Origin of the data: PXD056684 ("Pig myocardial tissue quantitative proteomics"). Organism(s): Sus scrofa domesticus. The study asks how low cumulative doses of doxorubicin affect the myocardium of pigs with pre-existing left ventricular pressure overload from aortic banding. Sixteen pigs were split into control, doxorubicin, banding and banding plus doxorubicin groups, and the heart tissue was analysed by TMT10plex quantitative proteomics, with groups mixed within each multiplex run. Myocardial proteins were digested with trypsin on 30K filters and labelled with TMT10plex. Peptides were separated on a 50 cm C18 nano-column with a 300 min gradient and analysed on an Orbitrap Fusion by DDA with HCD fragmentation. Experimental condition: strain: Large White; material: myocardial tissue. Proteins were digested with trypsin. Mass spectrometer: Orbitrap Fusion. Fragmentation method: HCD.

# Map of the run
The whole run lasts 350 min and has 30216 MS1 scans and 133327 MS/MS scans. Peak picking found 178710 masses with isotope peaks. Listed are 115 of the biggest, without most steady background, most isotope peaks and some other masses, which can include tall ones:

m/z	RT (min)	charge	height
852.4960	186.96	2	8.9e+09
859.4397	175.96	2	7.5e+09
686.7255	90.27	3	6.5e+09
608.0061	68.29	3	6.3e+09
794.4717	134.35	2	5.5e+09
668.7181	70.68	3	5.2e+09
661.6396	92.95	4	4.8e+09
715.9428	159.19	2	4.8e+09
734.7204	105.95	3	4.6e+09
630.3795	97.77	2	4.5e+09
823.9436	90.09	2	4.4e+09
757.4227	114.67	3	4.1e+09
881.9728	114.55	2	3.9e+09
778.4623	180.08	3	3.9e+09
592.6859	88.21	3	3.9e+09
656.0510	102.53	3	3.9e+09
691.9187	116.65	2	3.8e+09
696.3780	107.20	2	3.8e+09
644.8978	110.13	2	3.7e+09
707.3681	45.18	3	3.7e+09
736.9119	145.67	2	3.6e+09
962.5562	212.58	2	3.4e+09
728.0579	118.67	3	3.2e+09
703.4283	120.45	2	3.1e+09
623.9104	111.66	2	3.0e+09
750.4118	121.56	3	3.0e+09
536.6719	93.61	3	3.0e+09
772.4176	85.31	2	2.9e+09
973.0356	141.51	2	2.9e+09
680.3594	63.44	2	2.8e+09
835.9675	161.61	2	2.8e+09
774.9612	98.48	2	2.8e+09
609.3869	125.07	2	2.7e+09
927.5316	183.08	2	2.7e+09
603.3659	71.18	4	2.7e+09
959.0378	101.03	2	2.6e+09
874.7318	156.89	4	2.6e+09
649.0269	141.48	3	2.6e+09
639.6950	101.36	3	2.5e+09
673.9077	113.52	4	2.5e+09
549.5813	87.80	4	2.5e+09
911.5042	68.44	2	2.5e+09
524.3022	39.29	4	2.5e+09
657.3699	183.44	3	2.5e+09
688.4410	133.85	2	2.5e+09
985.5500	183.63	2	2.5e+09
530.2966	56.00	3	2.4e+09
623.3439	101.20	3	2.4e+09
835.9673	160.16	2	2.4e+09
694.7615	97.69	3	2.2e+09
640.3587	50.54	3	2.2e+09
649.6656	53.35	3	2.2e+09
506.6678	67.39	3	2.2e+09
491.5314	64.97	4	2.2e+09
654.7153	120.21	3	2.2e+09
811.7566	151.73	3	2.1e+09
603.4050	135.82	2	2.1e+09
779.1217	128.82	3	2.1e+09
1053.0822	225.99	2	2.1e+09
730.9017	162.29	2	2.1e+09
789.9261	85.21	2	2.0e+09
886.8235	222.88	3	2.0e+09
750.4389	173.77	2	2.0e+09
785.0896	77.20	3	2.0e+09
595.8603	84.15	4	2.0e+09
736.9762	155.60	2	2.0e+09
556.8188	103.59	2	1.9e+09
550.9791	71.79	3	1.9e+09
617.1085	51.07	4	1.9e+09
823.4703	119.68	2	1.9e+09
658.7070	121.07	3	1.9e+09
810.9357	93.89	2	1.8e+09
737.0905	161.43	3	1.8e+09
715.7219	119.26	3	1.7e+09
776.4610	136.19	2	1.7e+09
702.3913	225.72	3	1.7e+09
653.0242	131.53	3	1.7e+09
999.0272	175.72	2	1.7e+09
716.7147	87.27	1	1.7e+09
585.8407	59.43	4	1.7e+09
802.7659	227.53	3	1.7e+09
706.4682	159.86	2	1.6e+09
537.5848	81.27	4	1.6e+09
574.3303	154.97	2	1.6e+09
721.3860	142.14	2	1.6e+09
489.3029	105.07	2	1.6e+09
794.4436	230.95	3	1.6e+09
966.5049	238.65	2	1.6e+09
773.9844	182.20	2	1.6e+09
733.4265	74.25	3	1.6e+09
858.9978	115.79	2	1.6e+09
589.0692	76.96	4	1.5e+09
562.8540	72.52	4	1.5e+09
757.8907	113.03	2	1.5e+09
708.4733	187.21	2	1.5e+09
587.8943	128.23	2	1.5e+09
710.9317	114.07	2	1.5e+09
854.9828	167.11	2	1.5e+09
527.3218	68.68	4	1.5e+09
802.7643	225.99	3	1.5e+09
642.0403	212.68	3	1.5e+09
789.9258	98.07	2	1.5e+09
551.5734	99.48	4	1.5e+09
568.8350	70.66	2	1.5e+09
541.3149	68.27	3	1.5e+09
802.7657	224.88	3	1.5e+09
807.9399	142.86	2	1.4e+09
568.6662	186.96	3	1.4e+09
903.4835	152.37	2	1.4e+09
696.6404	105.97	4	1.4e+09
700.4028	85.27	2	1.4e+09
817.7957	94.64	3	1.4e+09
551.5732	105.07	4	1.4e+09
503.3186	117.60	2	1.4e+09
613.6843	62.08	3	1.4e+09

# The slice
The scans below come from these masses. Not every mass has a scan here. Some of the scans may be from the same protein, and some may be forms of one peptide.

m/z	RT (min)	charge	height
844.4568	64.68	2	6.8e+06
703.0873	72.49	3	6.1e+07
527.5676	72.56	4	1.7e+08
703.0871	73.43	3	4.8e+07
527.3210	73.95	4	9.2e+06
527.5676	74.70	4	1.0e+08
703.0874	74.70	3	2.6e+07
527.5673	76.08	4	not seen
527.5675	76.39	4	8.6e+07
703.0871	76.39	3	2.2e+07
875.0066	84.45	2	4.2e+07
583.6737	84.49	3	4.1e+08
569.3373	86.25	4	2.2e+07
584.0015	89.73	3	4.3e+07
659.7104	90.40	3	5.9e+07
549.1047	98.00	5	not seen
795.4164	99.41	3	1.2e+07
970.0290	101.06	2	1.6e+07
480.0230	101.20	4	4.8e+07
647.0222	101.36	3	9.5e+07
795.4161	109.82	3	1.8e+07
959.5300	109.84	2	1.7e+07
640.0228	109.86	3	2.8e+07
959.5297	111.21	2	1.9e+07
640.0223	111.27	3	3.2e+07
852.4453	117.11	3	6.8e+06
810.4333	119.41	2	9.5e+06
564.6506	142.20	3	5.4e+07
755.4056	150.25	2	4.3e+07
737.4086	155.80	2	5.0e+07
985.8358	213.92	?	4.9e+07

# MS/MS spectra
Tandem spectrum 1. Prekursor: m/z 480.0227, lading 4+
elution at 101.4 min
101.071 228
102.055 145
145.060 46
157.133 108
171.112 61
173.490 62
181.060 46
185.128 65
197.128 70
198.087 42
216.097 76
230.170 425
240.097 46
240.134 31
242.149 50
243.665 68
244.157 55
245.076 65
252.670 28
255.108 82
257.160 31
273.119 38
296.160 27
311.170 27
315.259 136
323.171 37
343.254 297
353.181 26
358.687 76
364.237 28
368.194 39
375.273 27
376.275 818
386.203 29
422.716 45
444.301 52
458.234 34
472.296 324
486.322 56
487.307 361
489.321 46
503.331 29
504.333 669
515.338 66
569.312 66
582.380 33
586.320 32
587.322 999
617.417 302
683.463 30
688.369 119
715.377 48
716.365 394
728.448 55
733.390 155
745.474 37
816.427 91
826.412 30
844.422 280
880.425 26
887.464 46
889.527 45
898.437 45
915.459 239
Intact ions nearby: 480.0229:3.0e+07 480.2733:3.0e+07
Suggested sequence: [TMT6plex]-IEDEQALGSQLQK[TMT6plex]
Confidence: 0.99
From: Myosin-7 (MYH7, P79293)
Fragment ions:
376.28 y1
504.33 y2
252.67 y2++
617.42 y3
745.47 y4
889.53 y6
343.25 b1
472.30 b2
587.32 b3
716.37 b4
844.42 b5
915.46 b6
486.32 y2-H2O
487.31 y2-NH3
244.16 y2-NH3++
728.45 y4-NH3
569.31 b3-H2O
826.41 b5-H2O
898.44 b6-NH3
315.26 a1
444.30 a2
688.37 a4
816.43 a5
887.46 a6
145.06 GS internal
157.13 AL-CO internal
171.11 LG internal
185.13 AL internal
198.09 SQ-H2O internal
216.10 SQ internal
242.15 QL internal
245.08 ED internal
255.11 GSQ-H2O internal
273.12 GSQ internal
386.20 LGSQ internal
101.07 Imm-Q
102.06 Imm-E
230.17 tag ion

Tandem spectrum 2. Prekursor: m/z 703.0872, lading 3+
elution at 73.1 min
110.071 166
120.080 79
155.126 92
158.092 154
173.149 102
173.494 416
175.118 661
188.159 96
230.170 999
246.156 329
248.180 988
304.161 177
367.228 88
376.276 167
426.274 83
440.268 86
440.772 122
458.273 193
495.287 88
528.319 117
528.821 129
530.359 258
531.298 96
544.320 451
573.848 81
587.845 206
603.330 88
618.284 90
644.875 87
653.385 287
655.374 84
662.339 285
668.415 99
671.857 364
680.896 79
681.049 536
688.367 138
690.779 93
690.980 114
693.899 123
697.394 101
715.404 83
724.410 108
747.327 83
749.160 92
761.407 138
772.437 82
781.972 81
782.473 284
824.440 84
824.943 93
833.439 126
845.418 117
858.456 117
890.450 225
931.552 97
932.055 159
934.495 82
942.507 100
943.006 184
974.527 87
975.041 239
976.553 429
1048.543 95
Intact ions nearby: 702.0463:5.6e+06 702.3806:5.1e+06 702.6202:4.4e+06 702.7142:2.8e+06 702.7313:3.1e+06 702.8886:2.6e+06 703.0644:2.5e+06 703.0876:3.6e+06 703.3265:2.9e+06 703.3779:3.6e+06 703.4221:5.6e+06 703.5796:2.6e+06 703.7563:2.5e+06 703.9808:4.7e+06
Suggested sequence: [TMT6plex]-K[TMT6plex]K[TMT6plex]DFELN[Deamidated]ALNAR
Confidence: 0.60
From: Myosin-7 (MYH7, P79293), if the peptide is right
Fragment ions:
175.12 y1
246.16 y2
544.32 y5
772.44 y7
1048.54 y9
530.36 b3++
668.42 b5++
782.47 b7++
931.55 b10++
158.09 y1-NH3
120.08 Imm-F
230.17 tag ion
932.06 b10++ isotope

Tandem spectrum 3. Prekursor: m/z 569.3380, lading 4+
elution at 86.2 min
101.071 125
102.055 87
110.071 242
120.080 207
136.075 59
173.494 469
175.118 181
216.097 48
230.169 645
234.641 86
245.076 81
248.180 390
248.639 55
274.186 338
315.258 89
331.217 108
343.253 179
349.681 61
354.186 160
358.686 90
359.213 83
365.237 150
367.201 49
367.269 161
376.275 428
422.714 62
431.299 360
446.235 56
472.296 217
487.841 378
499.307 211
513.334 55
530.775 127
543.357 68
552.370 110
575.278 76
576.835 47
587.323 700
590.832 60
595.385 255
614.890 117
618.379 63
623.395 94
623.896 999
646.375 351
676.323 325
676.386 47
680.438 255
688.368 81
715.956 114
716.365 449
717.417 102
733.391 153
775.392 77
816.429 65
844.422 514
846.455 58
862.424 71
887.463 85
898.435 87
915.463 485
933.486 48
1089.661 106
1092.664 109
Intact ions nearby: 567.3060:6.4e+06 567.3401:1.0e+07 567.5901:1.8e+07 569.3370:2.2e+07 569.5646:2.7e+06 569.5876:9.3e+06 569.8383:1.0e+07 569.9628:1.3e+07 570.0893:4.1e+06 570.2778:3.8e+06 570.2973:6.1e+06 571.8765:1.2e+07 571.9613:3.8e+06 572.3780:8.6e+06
Against scan 1, this peptide measures about 357.26 Da heavier. The peaks in common include that scan's b1, b2, b3, b4, b5, b6 and y1. Moved by the same mass, divided by the ion's charge: scan 1's y2++ to 431.30 (y3++ here).
Suggested sequence: [TMT6plex]-IEDEQALGSQLQK[TMT6plex]K[TMT6plex]
Confidence: 0.99
From: Myosin-7 (MYH7, P79293)
Fragment ions:
376.28 y1
367.27 y2++
431.30 y3++
487.84 y4++
595.39 y6++
623.90 y7++
680.44 y8++
715.96 y9++
343.25 b1
472.30 b2
587.32 b3
716.37 b4
844.42 b5
915.46 b6
543.36 y5-NH3++
614.89 y7-H2O++
898.44 b6-NH3
315.26 a1
688.37 a4
816.43 a5
887.46 a6
216.10 SQ internal
245.08 ED internal
101.07 Imm-Q
102.06 Imm-E
230.17 tag ion
Looks chimeric with: [TMT6plex]-TPAFAESVTEGDVR (3+), giving y1 175.12, y2 274.19, y4 446.24, b3 499.31, y5 575.28, b4 646.38, y6 676.32, y7 775.39, b6 846.46, y8 862.42, b7 933.49

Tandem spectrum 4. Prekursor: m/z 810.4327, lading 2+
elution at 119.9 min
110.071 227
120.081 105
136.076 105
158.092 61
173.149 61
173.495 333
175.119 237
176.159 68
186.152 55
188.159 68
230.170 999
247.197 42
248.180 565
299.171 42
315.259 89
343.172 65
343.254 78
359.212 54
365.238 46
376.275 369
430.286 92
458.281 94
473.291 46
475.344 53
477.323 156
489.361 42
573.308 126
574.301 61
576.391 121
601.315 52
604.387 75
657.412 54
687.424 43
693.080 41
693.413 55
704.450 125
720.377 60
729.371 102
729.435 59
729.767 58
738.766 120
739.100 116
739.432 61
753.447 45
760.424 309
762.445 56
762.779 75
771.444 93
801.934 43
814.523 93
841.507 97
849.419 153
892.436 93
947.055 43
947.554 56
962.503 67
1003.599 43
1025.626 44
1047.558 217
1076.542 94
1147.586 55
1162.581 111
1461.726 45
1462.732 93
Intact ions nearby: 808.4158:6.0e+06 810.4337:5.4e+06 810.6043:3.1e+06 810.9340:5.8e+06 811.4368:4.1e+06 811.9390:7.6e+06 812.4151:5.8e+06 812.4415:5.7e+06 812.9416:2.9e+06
Suggested sequence: [TMT6plex]-K[Succinyl]DFELNALNAR
Confidence: 0.90
From: Myosin-7 (MYH7, P79293)
Fragment ions:
175.12 y1
771.44 y7
1047.56 y9
1162.58 y10
458.28 b1
573.31 b2
720.38 b3
849.42 b4
962.50 b5
1076.54 b6
1147.59 b7
574.30 b7++
158.09 y1-NH3
343.17 y3-NH3
430.29 a1
299.17 LNA internal
120.08 Imm-F
230.17 tag ion

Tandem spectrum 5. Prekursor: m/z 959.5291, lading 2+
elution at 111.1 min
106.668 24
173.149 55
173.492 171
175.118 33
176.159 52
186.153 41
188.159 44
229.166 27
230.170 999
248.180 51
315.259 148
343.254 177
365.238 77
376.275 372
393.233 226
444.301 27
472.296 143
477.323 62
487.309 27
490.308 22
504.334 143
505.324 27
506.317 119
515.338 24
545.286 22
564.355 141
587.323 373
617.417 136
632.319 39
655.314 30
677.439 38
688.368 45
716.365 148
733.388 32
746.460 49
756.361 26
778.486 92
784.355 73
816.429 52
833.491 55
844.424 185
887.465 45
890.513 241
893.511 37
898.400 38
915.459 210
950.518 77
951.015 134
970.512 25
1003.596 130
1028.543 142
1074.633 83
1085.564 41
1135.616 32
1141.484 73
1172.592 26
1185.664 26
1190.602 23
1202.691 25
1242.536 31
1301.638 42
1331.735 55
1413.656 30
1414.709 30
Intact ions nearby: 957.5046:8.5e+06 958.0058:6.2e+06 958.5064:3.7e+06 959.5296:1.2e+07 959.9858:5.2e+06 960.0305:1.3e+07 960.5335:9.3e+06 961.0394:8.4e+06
Against scan 1, this peptide measures about 0.98 Da heavier. Shared peaks include that scan's b2, b3, b4, b5, b6, y1, y2 and y3. Shifted by that mass: scan 1's y4 to 746.46, y6 to 890.51.
Suggested sequence: [TMT6plex]-IEDEQALGSQ[Deamidated]LQK[TMT6plex]
Confidence: 0.99
From: Myosin-7 (MYH7, P79293)
Fragment ions:
376.28 y1
504.33 y2
617.42 y3
746.46 y4
833.49 y5
890.51 y6
1003.60 y7
1074.63 y8
1202.69 y9
1331.74 y10
343.25 b1
472.30 b2
587.32 b3
716.37 b4
844.42 b5
915.46 b6
1028.54 b7
1085.56 b8
1172.59 b9
1301.64 b10
487.31 y2-NH3
1185.66 y9-NH3
315.26 a1
444.30 a2
688.37 a4
816.43 a5
887.47 a6
950.52 precursor-H2O++
951.02 precursor-NH3++
230.17 tag ion

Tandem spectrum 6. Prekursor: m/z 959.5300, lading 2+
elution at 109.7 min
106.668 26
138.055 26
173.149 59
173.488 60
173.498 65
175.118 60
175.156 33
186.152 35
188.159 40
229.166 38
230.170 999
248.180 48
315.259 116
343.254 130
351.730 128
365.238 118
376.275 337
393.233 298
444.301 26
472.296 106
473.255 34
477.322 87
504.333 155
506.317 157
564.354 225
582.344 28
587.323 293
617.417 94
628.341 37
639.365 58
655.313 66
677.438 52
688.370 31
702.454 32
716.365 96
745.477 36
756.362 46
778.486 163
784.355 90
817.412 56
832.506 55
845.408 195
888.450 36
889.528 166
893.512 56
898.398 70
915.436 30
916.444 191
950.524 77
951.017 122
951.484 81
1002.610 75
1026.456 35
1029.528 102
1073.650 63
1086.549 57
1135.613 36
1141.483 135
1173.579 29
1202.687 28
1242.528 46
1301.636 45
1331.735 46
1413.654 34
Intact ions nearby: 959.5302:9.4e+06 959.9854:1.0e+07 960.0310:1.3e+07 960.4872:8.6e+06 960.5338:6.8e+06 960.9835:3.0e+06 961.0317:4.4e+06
Same precursor as scan 5. A modification may sit on another residue here, which would move the fragments between the two sites. Shared peaks include scan 5's b3, b4, b10, y1, y2, y3, y9 and y10.
Suggested sequence: [TMT6plex]-IEDEQ[Deamidated]ALGSQLQK[TMT6plex]
Confidence: 0.99
From: Myosin-7 (MYH7, P79293)
Fragment ions:
376.28 y1
504.33 y2
617.42 y3
745.48 y4
832.51 y5
889.53 y6
1002.61 y7
1073.65 y8
1202.69 y9
1331.74 y10
343.25 b1
472.30 b2
587.32 b3
716.37 b4
845.41 b5
916.44 b6
1029.53 b7
1086.55 b8
1173.58 b9
1301.64 b10
315.26 a1
444.30 a2
688.37 a4
817.41 a5
888.45 a6
950.52 precursor-H2O++
951.02 precursor-NH3++
230.17 tag ion

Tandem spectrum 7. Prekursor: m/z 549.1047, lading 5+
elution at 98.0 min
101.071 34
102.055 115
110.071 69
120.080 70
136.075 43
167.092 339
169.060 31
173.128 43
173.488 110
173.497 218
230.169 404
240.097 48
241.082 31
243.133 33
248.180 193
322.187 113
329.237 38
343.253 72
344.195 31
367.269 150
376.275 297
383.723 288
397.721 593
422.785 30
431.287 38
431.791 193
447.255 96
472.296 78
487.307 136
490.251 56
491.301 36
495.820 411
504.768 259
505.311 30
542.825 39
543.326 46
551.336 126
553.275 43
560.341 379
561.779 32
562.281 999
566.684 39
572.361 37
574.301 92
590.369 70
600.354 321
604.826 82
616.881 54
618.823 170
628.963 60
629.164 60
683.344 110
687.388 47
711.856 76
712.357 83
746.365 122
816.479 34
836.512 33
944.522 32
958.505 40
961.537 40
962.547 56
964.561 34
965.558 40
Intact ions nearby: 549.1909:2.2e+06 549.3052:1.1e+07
Suggested sequence: [TMT6plex]-LEQH[Carbamidomethyl]VDDLEGSLEQEK[TMT6plex]K[TMT6plex]
Confidence: 0.90
From: Myosin-7 (MYH7, P79293)
Fragment ions:
376.28 y1
367.27 y2++
431.79 y3++
495.82 y4++
560.34 y5++
616.88 y6++
343.25 b1
472.30 b2
600.35 b3
397.72 b4++
447.26 b5++
504.77 b6++
562.28 b7++
618.82 b8++
683.34 b9++
711.86 b10++
422.79 y3-H2O++
487.31 y4-NH3++
551.34 y5-H2O++
553.28 b7-H2O++
746.37 b11-H2O++
572.36 a3
243.13 LE internal
101.07 Imm-Q
102.06 Imm-E
110.07 Imm-H
230.17 tag ion
712.36 b10++ isotope

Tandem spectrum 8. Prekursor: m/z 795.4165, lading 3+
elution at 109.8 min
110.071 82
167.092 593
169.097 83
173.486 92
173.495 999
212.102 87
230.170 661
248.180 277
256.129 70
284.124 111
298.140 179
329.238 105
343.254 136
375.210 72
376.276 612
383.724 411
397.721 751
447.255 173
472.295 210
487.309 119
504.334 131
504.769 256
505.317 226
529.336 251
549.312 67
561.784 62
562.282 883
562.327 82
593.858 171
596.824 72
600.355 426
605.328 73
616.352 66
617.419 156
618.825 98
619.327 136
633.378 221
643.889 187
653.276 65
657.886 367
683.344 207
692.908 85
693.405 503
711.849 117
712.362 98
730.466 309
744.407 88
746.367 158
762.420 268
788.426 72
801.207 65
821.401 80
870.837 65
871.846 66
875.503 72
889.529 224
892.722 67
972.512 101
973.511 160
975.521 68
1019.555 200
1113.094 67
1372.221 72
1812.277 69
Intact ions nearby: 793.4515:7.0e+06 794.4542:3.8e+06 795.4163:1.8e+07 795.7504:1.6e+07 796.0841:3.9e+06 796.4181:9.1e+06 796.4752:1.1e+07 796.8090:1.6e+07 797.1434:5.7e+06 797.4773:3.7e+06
Relative to scan 7, this peptide measures about 357.26 Da lighter. The peaks in common include that scan's b4++, b5++, b6++, b7++, b8++, b9++, b10++ and y1.
Suggested sequence: [TMT6plex]-LEQH[Carbamidomethyl]VDDLEGSLEQEK[TMT6plex]
Confidence: 0.90
From: Myosin-7 (MYH7, P79293)
Fragment ions:
376.28 y1
505.32 y2
633.38 y3
762.42 y4
875.50 y5
1019.56 y7
746.37 y11++
343.25 b1
472.30 b2
600.36 b3
397.72 b4++
447.26 b5++
504.77 b6++
562.28 b7++
618.83 b8++
683.34 b9++
711.85 b10++
487.31 y2-H2O
616.35 y3-NH3
744.41 y4-H2O
110.07 Imm-H
230.17 tag ion
619.33 b8++ isotope

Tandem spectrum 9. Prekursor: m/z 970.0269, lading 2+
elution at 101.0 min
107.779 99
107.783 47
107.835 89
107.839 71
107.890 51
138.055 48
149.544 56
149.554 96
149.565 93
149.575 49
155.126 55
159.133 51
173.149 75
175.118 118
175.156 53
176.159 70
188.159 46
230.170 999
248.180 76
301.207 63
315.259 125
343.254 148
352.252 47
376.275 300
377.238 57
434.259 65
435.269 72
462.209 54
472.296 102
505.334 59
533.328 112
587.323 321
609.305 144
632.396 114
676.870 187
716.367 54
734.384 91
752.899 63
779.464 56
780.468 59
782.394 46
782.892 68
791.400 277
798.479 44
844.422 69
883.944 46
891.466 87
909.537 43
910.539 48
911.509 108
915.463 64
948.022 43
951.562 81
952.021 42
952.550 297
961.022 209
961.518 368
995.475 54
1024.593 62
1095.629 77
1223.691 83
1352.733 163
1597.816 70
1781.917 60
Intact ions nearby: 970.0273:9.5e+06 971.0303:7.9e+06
Suggested sequence: no confident match

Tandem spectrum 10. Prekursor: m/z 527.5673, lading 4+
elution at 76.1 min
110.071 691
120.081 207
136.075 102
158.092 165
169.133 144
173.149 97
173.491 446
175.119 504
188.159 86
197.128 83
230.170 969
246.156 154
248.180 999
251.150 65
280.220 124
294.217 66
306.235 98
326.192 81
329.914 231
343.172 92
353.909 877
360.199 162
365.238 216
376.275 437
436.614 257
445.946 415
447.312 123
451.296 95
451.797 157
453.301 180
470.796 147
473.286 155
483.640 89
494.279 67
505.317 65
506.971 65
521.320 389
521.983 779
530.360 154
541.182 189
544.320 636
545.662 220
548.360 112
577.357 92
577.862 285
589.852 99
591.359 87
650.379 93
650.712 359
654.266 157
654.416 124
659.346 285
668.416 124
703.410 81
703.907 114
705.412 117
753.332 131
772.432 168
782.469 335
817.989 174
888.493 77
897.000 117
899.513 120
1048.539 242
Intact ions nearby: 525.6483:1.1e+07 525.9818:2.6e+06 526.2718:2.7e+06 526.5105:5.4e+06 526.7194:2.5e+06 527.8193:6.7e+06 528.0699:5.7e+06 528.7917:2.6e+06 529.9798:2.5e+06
Suggested sequence: [TMT6plex]-K[TMT6plex]K[TMT6plex]DFELN[Deamidated]ALNAR
Confidence: 0.99
From: Myosin-7 (MYH7, P79293)
Fragment ions:
175.12 y1
246.16 y2
360.20 y3
473.29 y4
544.32 y5
659.35 y6
772.43 y7
1048.54 y9
294.22 b1++
530.36 b3++
353.91 b3+++
668.42 b5++
445.95 b5+++
483.64 b6+++
782.47 b7++
521.98 b7+++
817.99 b8++
545.66 b8+++
158.09 y1-NH3
343.17 y3-NH3
120.08 Imm-F
230.17 tag ion

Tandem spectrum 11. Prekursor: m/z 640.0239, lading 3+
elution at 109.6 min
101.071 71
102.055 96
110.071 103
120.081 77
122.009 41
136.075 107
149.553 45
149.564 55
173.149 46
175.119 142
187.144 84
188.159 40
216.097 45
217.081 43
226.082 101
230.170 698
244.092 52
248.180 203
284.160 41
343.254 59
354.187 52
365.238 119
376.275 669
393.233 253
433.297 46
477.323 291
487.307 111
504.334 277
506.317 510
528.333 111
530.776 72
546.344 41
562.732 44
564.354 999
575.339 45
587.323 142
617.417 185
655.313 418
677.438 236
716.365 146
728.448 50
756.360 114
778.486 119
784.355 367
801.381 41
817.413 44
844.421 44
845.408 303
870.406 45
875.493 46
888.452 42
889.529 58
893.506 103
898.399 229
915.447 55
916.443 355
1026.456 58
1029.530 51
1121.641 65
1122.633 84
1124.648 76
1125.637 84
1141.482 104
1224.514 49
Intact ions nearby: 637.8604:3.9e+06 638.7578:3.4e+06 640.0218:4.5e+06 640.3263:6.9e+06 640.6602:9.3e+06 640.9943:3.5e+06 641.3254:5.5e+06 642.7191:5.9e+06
Same neutral mass as scan 6, in a different charge state and at about the same time. Shared peaks include that scan's b4, b5, b6, b7, y1, y2, y3 and y6.
Suggested sequence: [TMT6plex]-IEDEQ[Deamidated]ALGSQLQK[TMT6plex]
Confidence: 0.99
From: Myosin-7 (MYH7, P79293)
Fragment ions:
376.28 y1
504.33 y2
617.42 y3
889.53 y6
343.25 b1
587.32 b3
716.37 b4
845.41 b5
916.44 b6
1029.53 b7
487.31 y2-NH3
728.45 y4-NH3
817.41 a5
888.45 a6
101.07 Imm-Q
102.06 Imm-E
230.17 tag ion

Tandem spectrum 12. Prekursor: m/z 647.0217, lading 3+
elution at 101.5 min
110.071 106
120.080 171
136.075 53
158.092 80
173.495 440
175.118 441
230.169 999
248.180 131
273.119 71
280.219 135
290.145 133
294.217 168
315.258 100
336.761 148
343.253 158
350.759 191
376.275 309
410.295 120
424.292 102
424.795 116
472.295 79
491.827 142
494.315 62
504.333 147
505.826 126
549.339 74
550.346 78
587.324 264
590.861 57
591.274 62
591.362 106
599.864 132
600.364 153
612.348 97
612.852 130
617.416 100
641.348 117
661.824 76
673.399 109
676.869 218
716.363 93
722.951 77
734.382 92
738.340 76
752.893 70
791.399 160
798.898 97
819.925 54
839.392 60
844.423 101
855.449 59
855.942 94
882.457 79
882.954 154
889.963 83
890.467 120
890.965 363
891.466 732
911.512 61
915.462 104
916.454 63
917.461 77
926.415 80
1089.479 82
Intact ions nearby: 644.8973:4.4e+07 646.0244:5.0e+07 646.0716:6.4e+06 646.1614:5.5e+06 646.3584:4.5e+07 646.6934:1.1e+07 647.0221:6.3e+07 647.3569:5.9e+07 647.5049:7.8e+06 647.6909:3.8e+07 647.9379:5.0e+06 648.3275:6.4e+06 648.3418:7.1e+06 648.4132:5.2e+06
Suggested sequence: unknown

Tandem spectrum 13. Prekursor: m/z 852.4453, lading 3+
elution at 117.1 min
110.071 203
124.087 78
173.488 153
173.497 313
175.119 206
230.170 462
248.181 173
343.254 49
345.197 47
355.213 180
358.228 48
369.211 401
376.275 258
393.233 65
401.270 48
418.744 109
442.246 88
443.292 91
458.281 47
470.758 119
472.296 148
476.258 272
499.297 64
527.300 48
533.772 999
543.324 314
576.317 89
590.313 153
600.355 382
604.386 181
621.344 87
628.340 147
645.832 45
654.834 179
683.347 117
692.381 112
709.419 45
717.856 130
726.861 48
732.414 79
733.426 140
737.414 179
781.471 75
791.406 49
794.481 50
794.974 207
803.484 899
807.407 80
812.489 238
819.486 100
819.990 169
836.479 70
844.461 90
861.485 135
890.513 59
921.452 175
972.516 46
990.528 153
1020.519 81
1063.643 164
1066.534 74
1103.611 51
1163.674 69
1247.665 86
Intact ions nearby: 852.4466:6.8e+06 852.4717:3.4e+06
Relative to scan 7, the neutral mass is about 186.17 Da lighter. Recurring here: scan 7's b1, b2, b3 and y1.
Suggested sequence: [TMT6plex]-LEQHVDDLEGSLEQEK[Succinyl]K[TMT6plex]
Confidence: 0.90
From: Myosin-7 (MYH7, P79293)
Fragment ions:
376.28 y1
604.39 y2
733.43 y3
861.49 y4
990.53 y5
1103.61 y6
1247.67 y8
343.25 b1
472.30 b2
600.36 b3
737.41 b4
369.21 b4++
836.48 b5
418.74 b5++
476.26 b6++
1066.53 b7
533.77 b7++
590.31 b8++
654.83 b9++
683.35 b10++
726.86 b11++
844.46 y4-NH3
972.52 y5-H2O
645.83 b9-H2O++
717.86 b11-H2O++
709.42 a4
110.07 Imm-H
230.17 tag ion

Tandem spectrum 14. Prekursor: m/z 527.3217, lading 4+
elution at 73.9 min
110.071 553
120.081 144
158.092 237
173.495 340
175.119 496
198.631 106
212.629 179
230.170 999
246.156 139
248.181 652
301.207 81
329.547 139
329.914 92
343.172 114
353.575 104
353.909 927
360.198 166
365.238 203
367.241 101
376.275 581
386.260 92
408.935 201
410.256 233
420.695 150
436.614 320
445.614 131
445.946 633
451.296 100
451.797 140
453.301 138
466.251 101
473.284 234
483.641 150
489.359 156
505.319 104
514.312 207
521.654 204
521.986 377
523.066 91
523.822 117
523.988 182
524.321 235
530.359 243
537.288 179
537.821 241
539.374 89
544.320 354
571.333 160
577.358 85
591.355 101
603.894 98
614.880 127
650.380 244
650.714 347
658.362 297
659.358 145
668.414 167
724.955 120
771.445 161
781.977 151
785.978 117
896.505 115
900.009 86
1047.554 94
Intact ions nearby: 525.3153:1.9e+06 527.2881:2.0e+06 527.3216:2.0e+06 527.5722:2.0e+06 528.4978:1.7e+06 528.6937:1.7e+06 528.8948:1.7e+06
Compared with scan 10, this peptide measures about 0.98 Da lighter. Recurring here: scan 10's b5++, b5+++, b6+++, y1, y2, y3, y4 and y5. Moved by the same mass, divided by the ion's charge: that scan's b7++ to 781.98, b7+++ to 521.65, y6 to 658.36, y7 to 771.45, y9 to 1047.55.
Suggested sequence: [TMT6plex]-K[TMT6plex]K[TMT6plex]DFELNALNAR
Confidence: 0.99
From: Myosin-7 (MYH7, P79293)
Fragment ions:
175.12 y1
246.16 y2
360.20 y3
473.28 y4
544.32 y5
658.36 y6
771.45 y7
1047.55 y9
530.36 b3++
353.91 b3+++
603.89 b4++
668.41 b5++
445.95 b5+++
724.96 b6++
483.64 b6+++
781.98 b7++
521.65 b7+++
158.09 y1-NH3
343.17 y3-NH3
523.07 precursor-NH3++++
120.08 Imm-F
230.17 tag ion
521.99 b7+++ isotope

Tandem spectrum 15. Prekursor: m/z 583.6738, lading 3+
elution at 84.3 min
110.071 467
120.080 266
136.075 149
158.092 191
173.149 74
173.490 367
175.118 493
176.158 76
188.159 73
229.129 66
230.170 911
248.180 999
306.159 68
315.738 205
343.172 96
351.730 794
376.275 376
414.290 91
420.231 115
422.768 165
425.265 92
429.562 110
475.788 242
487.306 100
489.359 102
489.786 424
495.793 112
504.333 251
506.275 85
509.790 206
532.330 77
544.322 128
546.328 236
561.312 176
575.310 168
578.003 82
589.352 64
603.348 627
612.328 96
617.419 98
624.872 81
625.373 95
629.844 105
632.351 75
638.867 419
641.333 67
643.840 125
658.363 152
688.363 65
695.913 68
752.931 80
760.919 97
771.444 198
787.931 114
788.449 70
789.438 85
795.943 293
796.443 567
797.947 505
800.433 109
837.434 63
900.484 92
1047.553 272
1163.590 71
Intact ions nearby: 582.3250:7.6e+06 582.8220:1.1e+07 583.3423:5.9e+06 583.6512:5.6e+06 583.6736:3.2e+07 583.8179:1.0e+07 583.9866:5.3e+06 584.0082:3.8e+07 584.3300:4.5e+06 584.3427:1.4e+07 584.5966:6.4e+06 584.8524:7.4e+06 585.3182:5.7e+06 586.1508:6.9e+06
Relative to scan 4, the neutral mass is about 129.15 Da heavier. The peaks in common include scan 4's y1, y7 and y9. Moved by the same mass, divided by the ion's charge: that scan's b7++ to 638.87.
Suggested sequence: [TMT6plex]-K[TMT6plex]DFELNALNAR
Confidence: 0.99
From: Myosin-7 (MYH7, P79293)
Fragment ions:
175.12 y1
544.32 y5
658.36 y6
771.44 y7
900.48 y8
1047.55 y9
351.73 b2++
425.27 b3++
489.79 b4++
546.33 b5++
603.35 b6++
638.87 b7++
158.09 y1-NH3
229.13 y2-NH3
343.17 y3-NH3
641.33 y6-NH3
578.00 precursor-NH3+++
120.08 Imm-F
230.17 tag ion

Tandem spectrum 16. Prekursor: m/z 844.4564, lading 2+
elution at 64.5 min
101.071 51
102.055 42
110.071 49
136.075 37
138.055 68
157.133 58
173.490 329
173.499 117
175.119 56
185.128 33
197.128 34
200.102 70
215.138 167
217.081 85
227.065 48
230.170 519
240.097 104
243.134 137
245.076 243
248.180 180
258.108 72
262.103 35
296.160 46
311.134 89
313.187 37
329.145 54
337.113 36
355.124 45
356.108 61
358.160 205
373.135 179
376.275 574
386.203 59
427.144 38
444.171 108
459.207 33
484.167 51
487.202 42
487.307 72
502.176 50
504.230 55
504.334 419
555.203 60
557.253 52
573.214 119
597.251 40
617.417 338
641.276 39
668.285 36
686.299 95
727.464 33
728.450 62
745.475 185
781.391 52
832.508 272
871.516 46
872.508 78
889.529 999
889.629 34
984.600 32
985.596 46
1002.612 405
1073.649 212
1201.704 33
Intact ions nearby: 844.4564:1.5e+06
Relative to scan 1, the neutral mass is about 229.16 Da lighter. The peaks in common include that scan's y1, y2, y3, y4 and y6. Shifted by that mass: that scan's b2 to 243.13, b3 to 358.16, b4 to 487.20, b6 to 686.30.
Suggested sequence: IEDEQALGSQLQK[TMT6plex]
Confidence: 0.99
From: Myosin-7 (MYH7, P79293)
Fragment ions:
376.28 y1
504.33 y2
617.42 y3
745.48 y4
832.51 y5
889.53 y6
1002.61 y7
1073.65 y8
1201.70 y9
243.13 b2
358.16 b3
487.20 b4
686.30 b6
487.31 y2-NH3
727.46 y4-H2O
728.45 y4-NH3
871.52 y6-H2O
872.51 y6-NH3
984.60 y7-H2O
597.25 b5-H2O
668.29 b6-H2O
215.14 a2
459.21 a4
157.13 AL-CO internal
185.13 AL internal
200.10 QA internal
217.08 ED-CO internal
227.07 ED-H2O internal
240.10 EQ-H2O internal
245.08 ED internal
258.11 EQ internal
311.13 EQA-H2O internal
313.19 QAL internal
329.15 EQA internal
355.12 DEQ-H2O internal
373.14 DEQ internal
386.20 LGSQ internal
444.17 DEQA internal
502.18 EDEQ internal
101.07 Imm-Q
102.06 Imm-E
230.17 tag ion

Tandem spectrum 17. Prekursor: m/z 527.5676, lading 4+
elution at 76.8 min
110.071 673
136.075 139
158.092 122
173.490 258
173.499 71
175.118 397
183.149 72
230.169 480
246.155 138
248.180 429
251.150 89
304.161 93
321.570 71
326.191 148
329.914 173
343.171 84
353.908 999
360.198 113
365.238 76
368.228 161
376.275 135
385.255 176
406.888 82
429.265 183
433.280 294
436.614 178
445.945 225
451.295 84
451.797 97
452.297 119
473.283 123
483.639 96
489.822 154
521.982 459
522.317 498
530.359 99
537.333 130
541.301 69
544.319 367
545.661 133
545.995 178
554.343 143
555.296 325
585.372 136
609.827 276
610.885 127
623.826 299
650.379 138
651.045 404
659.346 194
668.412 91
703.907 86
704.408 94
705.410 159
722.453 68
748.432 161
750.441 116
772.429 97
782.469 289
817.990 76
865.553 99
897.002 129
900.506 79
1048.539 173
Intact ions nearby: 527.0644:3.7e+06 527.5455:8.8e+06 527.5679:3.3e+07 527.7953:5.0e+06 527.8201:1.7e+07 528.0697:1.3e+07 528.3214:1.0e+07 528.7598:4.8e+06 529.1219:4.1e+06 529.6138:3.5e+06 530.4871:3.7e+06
The same precursor as scan 10. Recurring here: scan 10's y1, y2, y3, y4, y5, y6, y7 and y9.
Suggested sequence: [TMT6plex]-K[TMT6plex]K[TMT6plex]DFELN[Deamidated]ALNAR
Confidence: 0.99
From: Myosin-7 (MYH7, P79293)
Fragment ions:
175.12 y1
246.16 y2
360.20 y3
473.28 y4
544.32 y5
659.35 y6
772.43 y7
1048.54 y9
530.36 b3++
353.91 b3+++
668.41 b5++
445.95 b5+++
483.64 b6+++
782.47 b7++
521.98 b7+++
817.99 b8++
545.66 b8+++
158.09 y1-NH3
343.17 y3-NH3
230.17 tag ion
522.32 b7+++ isotope
546.00 b8+++ isotope

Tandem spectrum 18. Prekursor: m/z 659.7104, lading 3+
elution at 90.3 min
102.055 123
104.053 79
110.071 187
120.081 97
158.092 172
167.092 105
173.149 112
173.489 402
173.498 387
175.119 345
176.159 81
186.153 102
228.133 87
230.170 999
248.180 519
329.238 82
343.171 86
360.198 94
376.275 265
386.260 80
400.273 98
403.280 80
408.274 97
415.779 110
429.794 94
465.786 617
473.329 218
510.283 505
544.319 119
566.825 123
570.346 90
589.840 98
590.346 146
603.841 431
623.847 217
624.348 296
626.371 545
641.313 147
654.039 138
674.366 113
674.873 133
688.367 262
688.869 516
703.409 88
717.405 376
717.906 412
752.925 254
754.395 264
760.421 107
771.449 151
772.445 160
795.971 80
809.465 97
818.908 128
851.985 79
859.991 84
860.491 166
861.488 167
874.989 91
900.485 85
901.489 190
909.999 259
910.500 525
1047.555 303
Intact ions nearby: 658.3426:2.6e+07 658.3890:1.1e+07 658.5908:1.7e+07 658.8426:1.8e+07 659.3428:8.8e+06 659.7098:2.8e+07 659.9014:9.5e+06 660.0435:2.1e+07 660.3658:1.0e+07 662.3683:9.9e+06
Against scan 14, this peptide measures about 129.15 Da lighter. Shared peaks include scan 14's y1, y3, y5, y7 and y9. Moved by the same mass, divided by the ion's charge: that scan's b3++ to 465.79, b5++ to 603.84, b7++ to 717.41.
Suggested sequence: [TMT6plex]-K[Succinyl]K[TMT6plex]DFELNALNAR
Confidence: 0.90
From: Myosin-7 (MYH7, P79293)
Fragment ions:
175.12 y1
360.20 y3
544.32 y5
771.45 y7
900.49 y8
1047.56 y9
760.42 y11++
408.27 b2++
465.79 b3++
603.84 b5++
717.41 b7++
752.93 b8++
809.47 b9++
158.09 y1-NH3
343.17 y3-NH3
654.04 precursor-NH3+++
102.06 Imm-E
120.08 Imm-F
230.17 tag ion
717.91 b7++ isotope

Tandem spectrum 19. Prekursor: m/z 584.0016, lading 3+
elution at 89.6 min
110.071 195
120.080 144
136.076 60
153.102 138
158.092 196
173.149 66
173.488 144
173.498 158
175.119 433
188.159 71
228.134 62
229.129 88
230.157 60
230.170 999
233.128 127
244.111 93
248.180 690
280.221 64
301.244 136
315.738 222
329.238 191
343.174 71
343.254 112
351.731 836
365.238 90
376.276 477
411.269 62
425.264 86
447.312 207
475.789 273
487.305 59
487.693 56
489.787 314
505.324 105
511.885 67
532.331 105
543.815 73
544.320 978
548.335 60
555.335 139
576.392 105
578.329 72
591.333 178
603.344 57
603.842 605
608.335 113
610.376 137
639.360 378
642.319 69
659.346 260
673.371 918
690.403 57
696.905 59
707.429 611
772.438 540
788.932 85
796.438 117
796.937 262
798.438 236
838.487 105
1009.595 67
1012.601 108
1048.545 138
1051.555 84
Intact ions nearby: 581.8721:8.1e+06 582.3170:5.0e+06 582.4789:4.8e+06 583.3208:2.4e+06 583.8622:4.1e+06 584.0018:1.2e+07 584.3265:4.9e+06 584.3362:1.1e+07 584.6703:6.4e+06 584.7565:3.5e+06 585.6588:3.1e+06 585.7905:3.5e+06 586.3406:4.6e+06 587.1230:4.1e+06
Compared with scan 15, the neutral mass is about 0.98 Da heavier. Shared peaks include scan 15's b2++, b3++, b4++, y1 and y5. Shifted by that mass, divided by the ion's charge: scan 15's b6++ to 603.84, b7++ to 639.36, y6 to 659.35, y7 to 772.44, y9 to 1048.55.
Suggested sequence: [TMT6plex]-K[TMT6plex]DFELN[Deamidated]ALNAR
Confidence: 0.99
From: Myosin-7 (MYH7, P79293)
Fragment ions:
175.12 y1
544.32 y5
659.35 y6
772.44 y7
1048.55 y9
351.73 b2++
425.26 b3++
489.79 b4++
603.84 b6++
639.36 b7++
158.09 y1-NH3
229.13 y2-NH3
343.17 y3-NH3
642.32 y6-NH3
578.33 precursor-NH3+++
120.08 Imm-F
230.17 tag ion

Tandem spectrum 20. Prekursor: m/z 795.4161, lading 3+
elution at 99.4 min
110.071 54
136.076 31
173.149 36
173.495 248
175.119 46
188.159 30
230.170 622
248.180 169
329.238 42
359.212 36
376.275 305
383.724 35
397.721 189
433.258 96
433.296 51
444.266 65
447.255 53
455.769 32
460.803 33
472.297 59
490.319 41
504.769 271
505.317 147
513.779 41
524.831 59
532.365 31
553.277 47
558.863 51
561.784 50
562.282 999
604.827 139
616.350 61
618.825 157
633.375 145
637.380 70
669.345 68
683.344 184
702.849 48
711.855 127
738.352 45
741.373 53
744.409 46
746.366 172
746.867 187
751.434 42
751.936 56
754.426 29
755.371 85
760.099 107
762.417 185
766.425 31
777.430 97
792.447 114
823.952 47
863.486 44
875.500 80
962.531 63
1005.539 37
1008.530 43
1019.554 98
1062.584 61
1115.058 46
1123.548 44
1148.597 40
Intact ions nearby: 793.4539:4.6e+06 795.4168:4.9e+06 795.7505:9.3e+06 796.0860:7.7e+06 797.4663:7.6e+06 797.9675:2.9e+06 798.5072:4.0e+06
The same precursor as scan 8, but 10 min earlier. The peaks in common include scan 8's b10++, y1, y2, y3, y4, y5, y7 and y11++.
Suggested sequence: [TMT6plex]-LEQH[Carbamidomethyl]VDDLEGSLEQEK[TMT6plex]
Confidence: 0.75
From: Myosin-7 (MYH7, P79293), if the peptide is right
Fragment ions:
376.28 y1
505.32 y2
633.38 y3
762.42 y4
875.50 y5
962.53 y6
1019.55 y7
1148.60 y8
746.37 y11++
472.30 b2
397.72 b4++
447.26 b5++
1008.53 b6
504.77 b6++
1123.55 b7
562.28 b7++
618.83 b8++
683.34 b9++
711.86 b10++
755.37 b11++
616.35 y3-NH3
744.41 y4-H2O
553.28 b7-H2O++
702.85 b10-H2O++
110.07 Imm-H
230.17 tag ion
746.87 y11++ isotope

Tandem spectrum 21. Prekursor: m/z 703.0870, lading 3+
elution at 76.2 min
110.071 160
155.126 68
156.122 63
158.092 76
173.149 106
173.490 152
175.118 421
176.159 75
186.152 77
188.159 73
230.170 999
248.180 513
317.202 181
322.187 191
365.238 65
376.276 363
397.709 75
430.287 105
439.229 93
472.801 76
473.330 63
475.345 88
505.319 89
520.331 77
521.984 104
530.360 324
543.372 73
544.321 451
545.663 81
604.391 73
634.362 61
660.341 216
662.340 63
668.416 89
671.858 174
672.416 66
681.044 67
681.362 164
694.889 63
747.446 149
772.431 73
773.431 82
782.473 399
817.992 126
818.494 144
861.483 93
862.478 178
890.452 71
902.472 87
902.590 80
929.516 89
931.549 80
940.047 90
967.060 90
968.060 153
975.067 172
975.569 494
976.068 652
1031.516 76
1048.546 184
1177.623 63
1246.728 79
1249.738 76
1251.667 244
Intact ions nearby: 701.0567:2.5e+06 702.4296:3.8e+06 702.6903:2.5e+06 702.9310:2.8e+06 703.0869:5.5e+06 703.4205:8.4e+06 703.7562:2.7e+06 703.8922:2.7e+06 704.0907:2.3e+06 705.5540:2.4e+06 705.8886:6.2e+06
The same neutral mass as scan 10, at another charge and at about the same time. Shared peaks include that scan's b3++, b5++, b7++, b8++, y1, y5, y7 and y9.
Suggested sequence: [TMT6plex]-K[TMT6plex]K[TMT6plex]DFELN[Deamidated]ALNAR
Confidence: 0.99
From: Myosin-7 (MYH7, P79293)
Fragment ions:
175.12 y1
544.32 y5
772.43 y7
1048.55 y9
530.36 b3++
668.42 b5++
782.47 b7++
817.99 b8++
931.55 b10++
158.09 y1-NH3
1031.52 y9-NH3
230.17 tag ion
818.49 b8++ isotope

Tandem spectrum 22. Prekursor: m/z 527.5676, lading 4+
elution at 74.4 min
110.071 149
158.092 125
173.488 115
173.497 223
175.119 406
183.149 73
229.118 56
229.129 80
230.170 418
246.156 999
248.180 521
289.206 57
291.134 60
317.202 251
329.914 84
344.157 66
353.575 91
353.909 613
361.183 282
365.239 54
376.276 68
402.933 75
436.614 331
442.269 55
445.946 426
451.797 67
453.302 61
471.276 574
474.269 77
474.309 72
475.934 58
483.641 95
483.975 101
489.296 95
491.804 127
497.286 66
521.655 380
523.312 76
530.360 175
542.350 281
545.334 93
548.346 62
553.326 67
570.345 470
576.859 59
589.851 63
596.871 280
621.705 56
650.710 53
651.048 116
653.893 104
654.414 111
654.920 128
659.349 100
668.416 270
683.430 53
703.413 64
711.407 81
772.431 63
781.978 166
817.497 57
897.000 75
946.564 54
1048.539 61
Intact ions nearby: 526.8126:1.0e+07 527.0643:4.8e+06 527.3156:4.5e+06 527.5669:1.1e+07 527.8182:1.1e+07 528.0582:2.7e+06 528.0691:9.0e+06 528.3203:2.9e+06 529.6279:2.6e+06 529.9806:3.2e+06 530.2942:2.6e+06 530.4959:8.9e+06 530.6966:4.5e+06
The same precursor as scan 17, but 2 min earlier. A modification may sit on another residue here, which would move the fragments between the two sites. Shared peaks include that scan's b5++, b5+++, b6+++, y1, y2, y6, y7 and y9.
Suggested sequence: [TMT6plex]-K[TMT6plex]K[TMT6plex]DFELNALN[Deamidated]AR
Confidence: 0.99
From: Myosin-7 (MYH7, P79293)
Fragment ions:
175.12 y1
246.16 y2
361.18 y3
474.27 y4
659.35 y6
772.43 y7
1048.54 y9
530.36 b3++
353.91 b3+++
402.93 b4+++
668.42 b5++
445.95 b5+++
483.64 b6+++
781.98 b7++
521.66 b7+++
817.50 b8++
545.33 b8+++
158.09 y1-NH3
229.13 y2-NH3
344.16 y3-NH3
523.31 precursor-NH3++++
229.12 LN[Deamidated] internal
230.17 tag ion
483.98 b6+++ isotope

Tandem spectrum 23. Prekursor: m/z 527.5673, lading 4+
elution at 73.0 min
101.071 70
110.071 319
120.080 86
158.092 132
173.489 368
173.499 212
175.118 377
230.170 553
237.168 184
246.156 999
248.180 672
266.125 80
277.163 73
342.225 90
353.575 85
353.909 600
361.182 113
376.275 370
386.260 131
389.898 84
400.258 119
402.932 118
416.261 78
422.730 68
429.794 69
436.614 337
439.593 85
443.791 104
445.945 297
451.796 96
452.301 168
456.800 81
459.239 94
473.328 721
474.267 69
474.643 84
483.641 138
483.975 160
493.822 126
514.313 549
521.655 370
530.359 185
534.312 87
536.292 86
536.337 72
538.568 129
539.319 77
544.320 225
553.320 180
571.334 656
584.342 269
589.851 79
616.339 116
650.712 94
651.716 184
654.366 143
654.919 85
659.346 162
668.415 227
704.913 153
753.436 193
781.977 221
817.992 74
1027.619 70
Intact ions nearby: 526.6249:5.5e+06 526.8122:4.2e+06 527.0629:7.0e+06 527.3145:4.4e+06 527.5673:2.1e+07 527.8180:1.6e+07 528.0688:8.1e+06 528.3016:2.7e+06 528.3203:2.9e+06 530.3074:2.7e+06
Same precursor as scan 10, but 3 min earlier. A modification may sit on another residue here, which would move the fragments between the two sites. Shared peaks include scan 10's b3++, b3+++, b5++, b5+++, b6+++, y1, y2 and y6.
Suggested sequence: [TMT6plex]-K[TMT6plex]K[TMT6plex]DFELNALN[Deamidated]AR
Confidence: 0.98
From: Myosin-7 (MYH7, P79293)
Fragment ions:
175.12 y1
246.16 y2
361.18 y3
474.27 y4
659.35 y6
530.36 b3++
353.91 b3+++
402.93 b4+++
668.42 b5++
445.95 b5+++
483.64 b6+++
781.98 b7++
521.66 b7+++
158.09 y1-NH3
120.08 Imm-F
230.17 tag ion
483.98 b6+++ isotope

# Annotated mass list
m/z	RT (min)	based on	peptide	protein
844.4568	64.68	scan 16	IEDEQALGSQLQK[TMT6plex]	MYH7
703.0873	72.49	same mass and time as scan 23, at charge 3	[TMT6plex]-K[TMT6plex]K[TMT6plex]DFELNALN[Deamidated]AR	MYH7
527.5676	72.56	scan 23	[TMT6plex]-K[TMT6plex]K[TMT6plex]DFELNALN[Deamidated]AR	MYH7
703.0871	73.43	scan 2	[TMT6plex]-K[TMT6plex]K[TMT6plex]DFELN[Deamidated]ALNAR (uncertain)	MYH7, if the peptide is right
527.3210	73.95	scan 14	[TMT6plex]-K[TMT6plex]K[TMT6plex]DFELNALNAR	MYH7
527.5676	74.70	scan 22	[TMT6plex]-K[TMT6plex]K[TMT6plex]DFELNALN[Deamidated]AR	MYH7
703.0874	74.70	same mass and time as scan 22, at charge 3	[TMT6plex]-K[TMT6plex]K[TMT6plex]DFELNALN[Deamidated]AR	MYH7
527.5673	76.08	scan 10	[TMT6plex]-K[TMT6plex]K[TMT6plex]DFELN[Deamidated]ALNAR	MYH7
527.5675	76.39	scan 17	[TMT6plex]-K[TMT6plex]K[TMT6plex]DFELN[Deamidated]ALNAR	MYH7
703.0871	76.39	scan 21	[TMT6plex]-K[TMT6plex]K[TMT6plex]DFELN[Deamidated]ALNAR	MYH7
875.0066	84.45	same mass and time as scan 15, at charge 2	[TMT6plex]-K[TMT6plex]DFELNALNAR	MYH7
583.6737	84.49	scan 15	[TMT6plex]-K[TMT6plex]DFELNALNAR	MYH7
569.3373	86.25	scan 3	[TMT6plex]-IEDEQALGSQLQK[TMT6plex]K[TMT6plex]	MYH7
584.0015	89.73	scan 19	[TMT6plex]-K[TMT6plex]DFELN[Deamidated]ALNAR	MYH7
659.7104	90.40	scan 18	[TMT6plex]-K[Succinyl]K[TMT6plex]DFELNALNAR	MYH7
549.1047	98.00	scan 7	[TMT6plex]-LEQH[Carbamidomethyl]VDDLEGSLEQEK[TMT6plex]K[TMT6plex]	MYH7
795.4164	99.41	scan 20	[TMT6plex]-LEQH[Carbamidomethyl]VDDLEGSLEQEK[TMT6plex] (uncertain)	MYH7, if the peptide is right
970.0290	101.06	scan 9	unlabelled	-
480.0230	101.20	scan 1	[TMT6plex]-IEDEQALGSQLQK[TMT6plex]	MYH7
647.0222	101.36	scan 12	unlabelled	-
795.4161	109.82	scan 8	[TMT6plex]-LEQH[Carbamidomethyl]VDDLEGSLEQEK[TMT6plex]	MYH7
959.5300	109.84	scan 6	[TMT6plex]-IEDEQ[Deamidated]ALGSQLQK[TMT6plex]	MYH7
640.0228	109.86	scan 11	[TMT6plex]-IEDEQ[Deamidated]ALGSQLQK[TMT6plex]	MYH7
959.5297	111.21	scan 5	[TMT6plex]-IEDEQALGSQ[Deamidated]LQK[TMT6plex]	MYH7
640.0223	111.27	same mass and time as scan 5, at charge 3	[TMT6plex]-IEDEQALGSQ[Deamidated]LQK[TMT6plex]	MYH7
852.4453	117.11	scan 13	[TMT6plex]-LEQHVDDLEGSLEQEK[Succinyl]K[TMT6plex]	MYH7
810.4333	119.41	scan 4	[TMT6plex]-K[Succinyl]DFELNALNAR	MYH7
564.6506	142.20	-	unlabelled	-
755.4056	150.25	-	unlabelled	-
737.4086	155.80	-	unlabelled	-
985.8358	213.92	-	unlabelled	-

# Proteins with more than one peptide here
- Scans 1, 3, 4, 5, 6, 7, 8, 10, 11, 13, 14, 15, 16, 17, 18, 19, 21, 22 and 23: 6 peptides of Myosin-7 (MYH7, P79293). These scans cover residues 1027-1043 and 1082-1107 of its 1935 residues. Scans 2 and 20 may belong here too.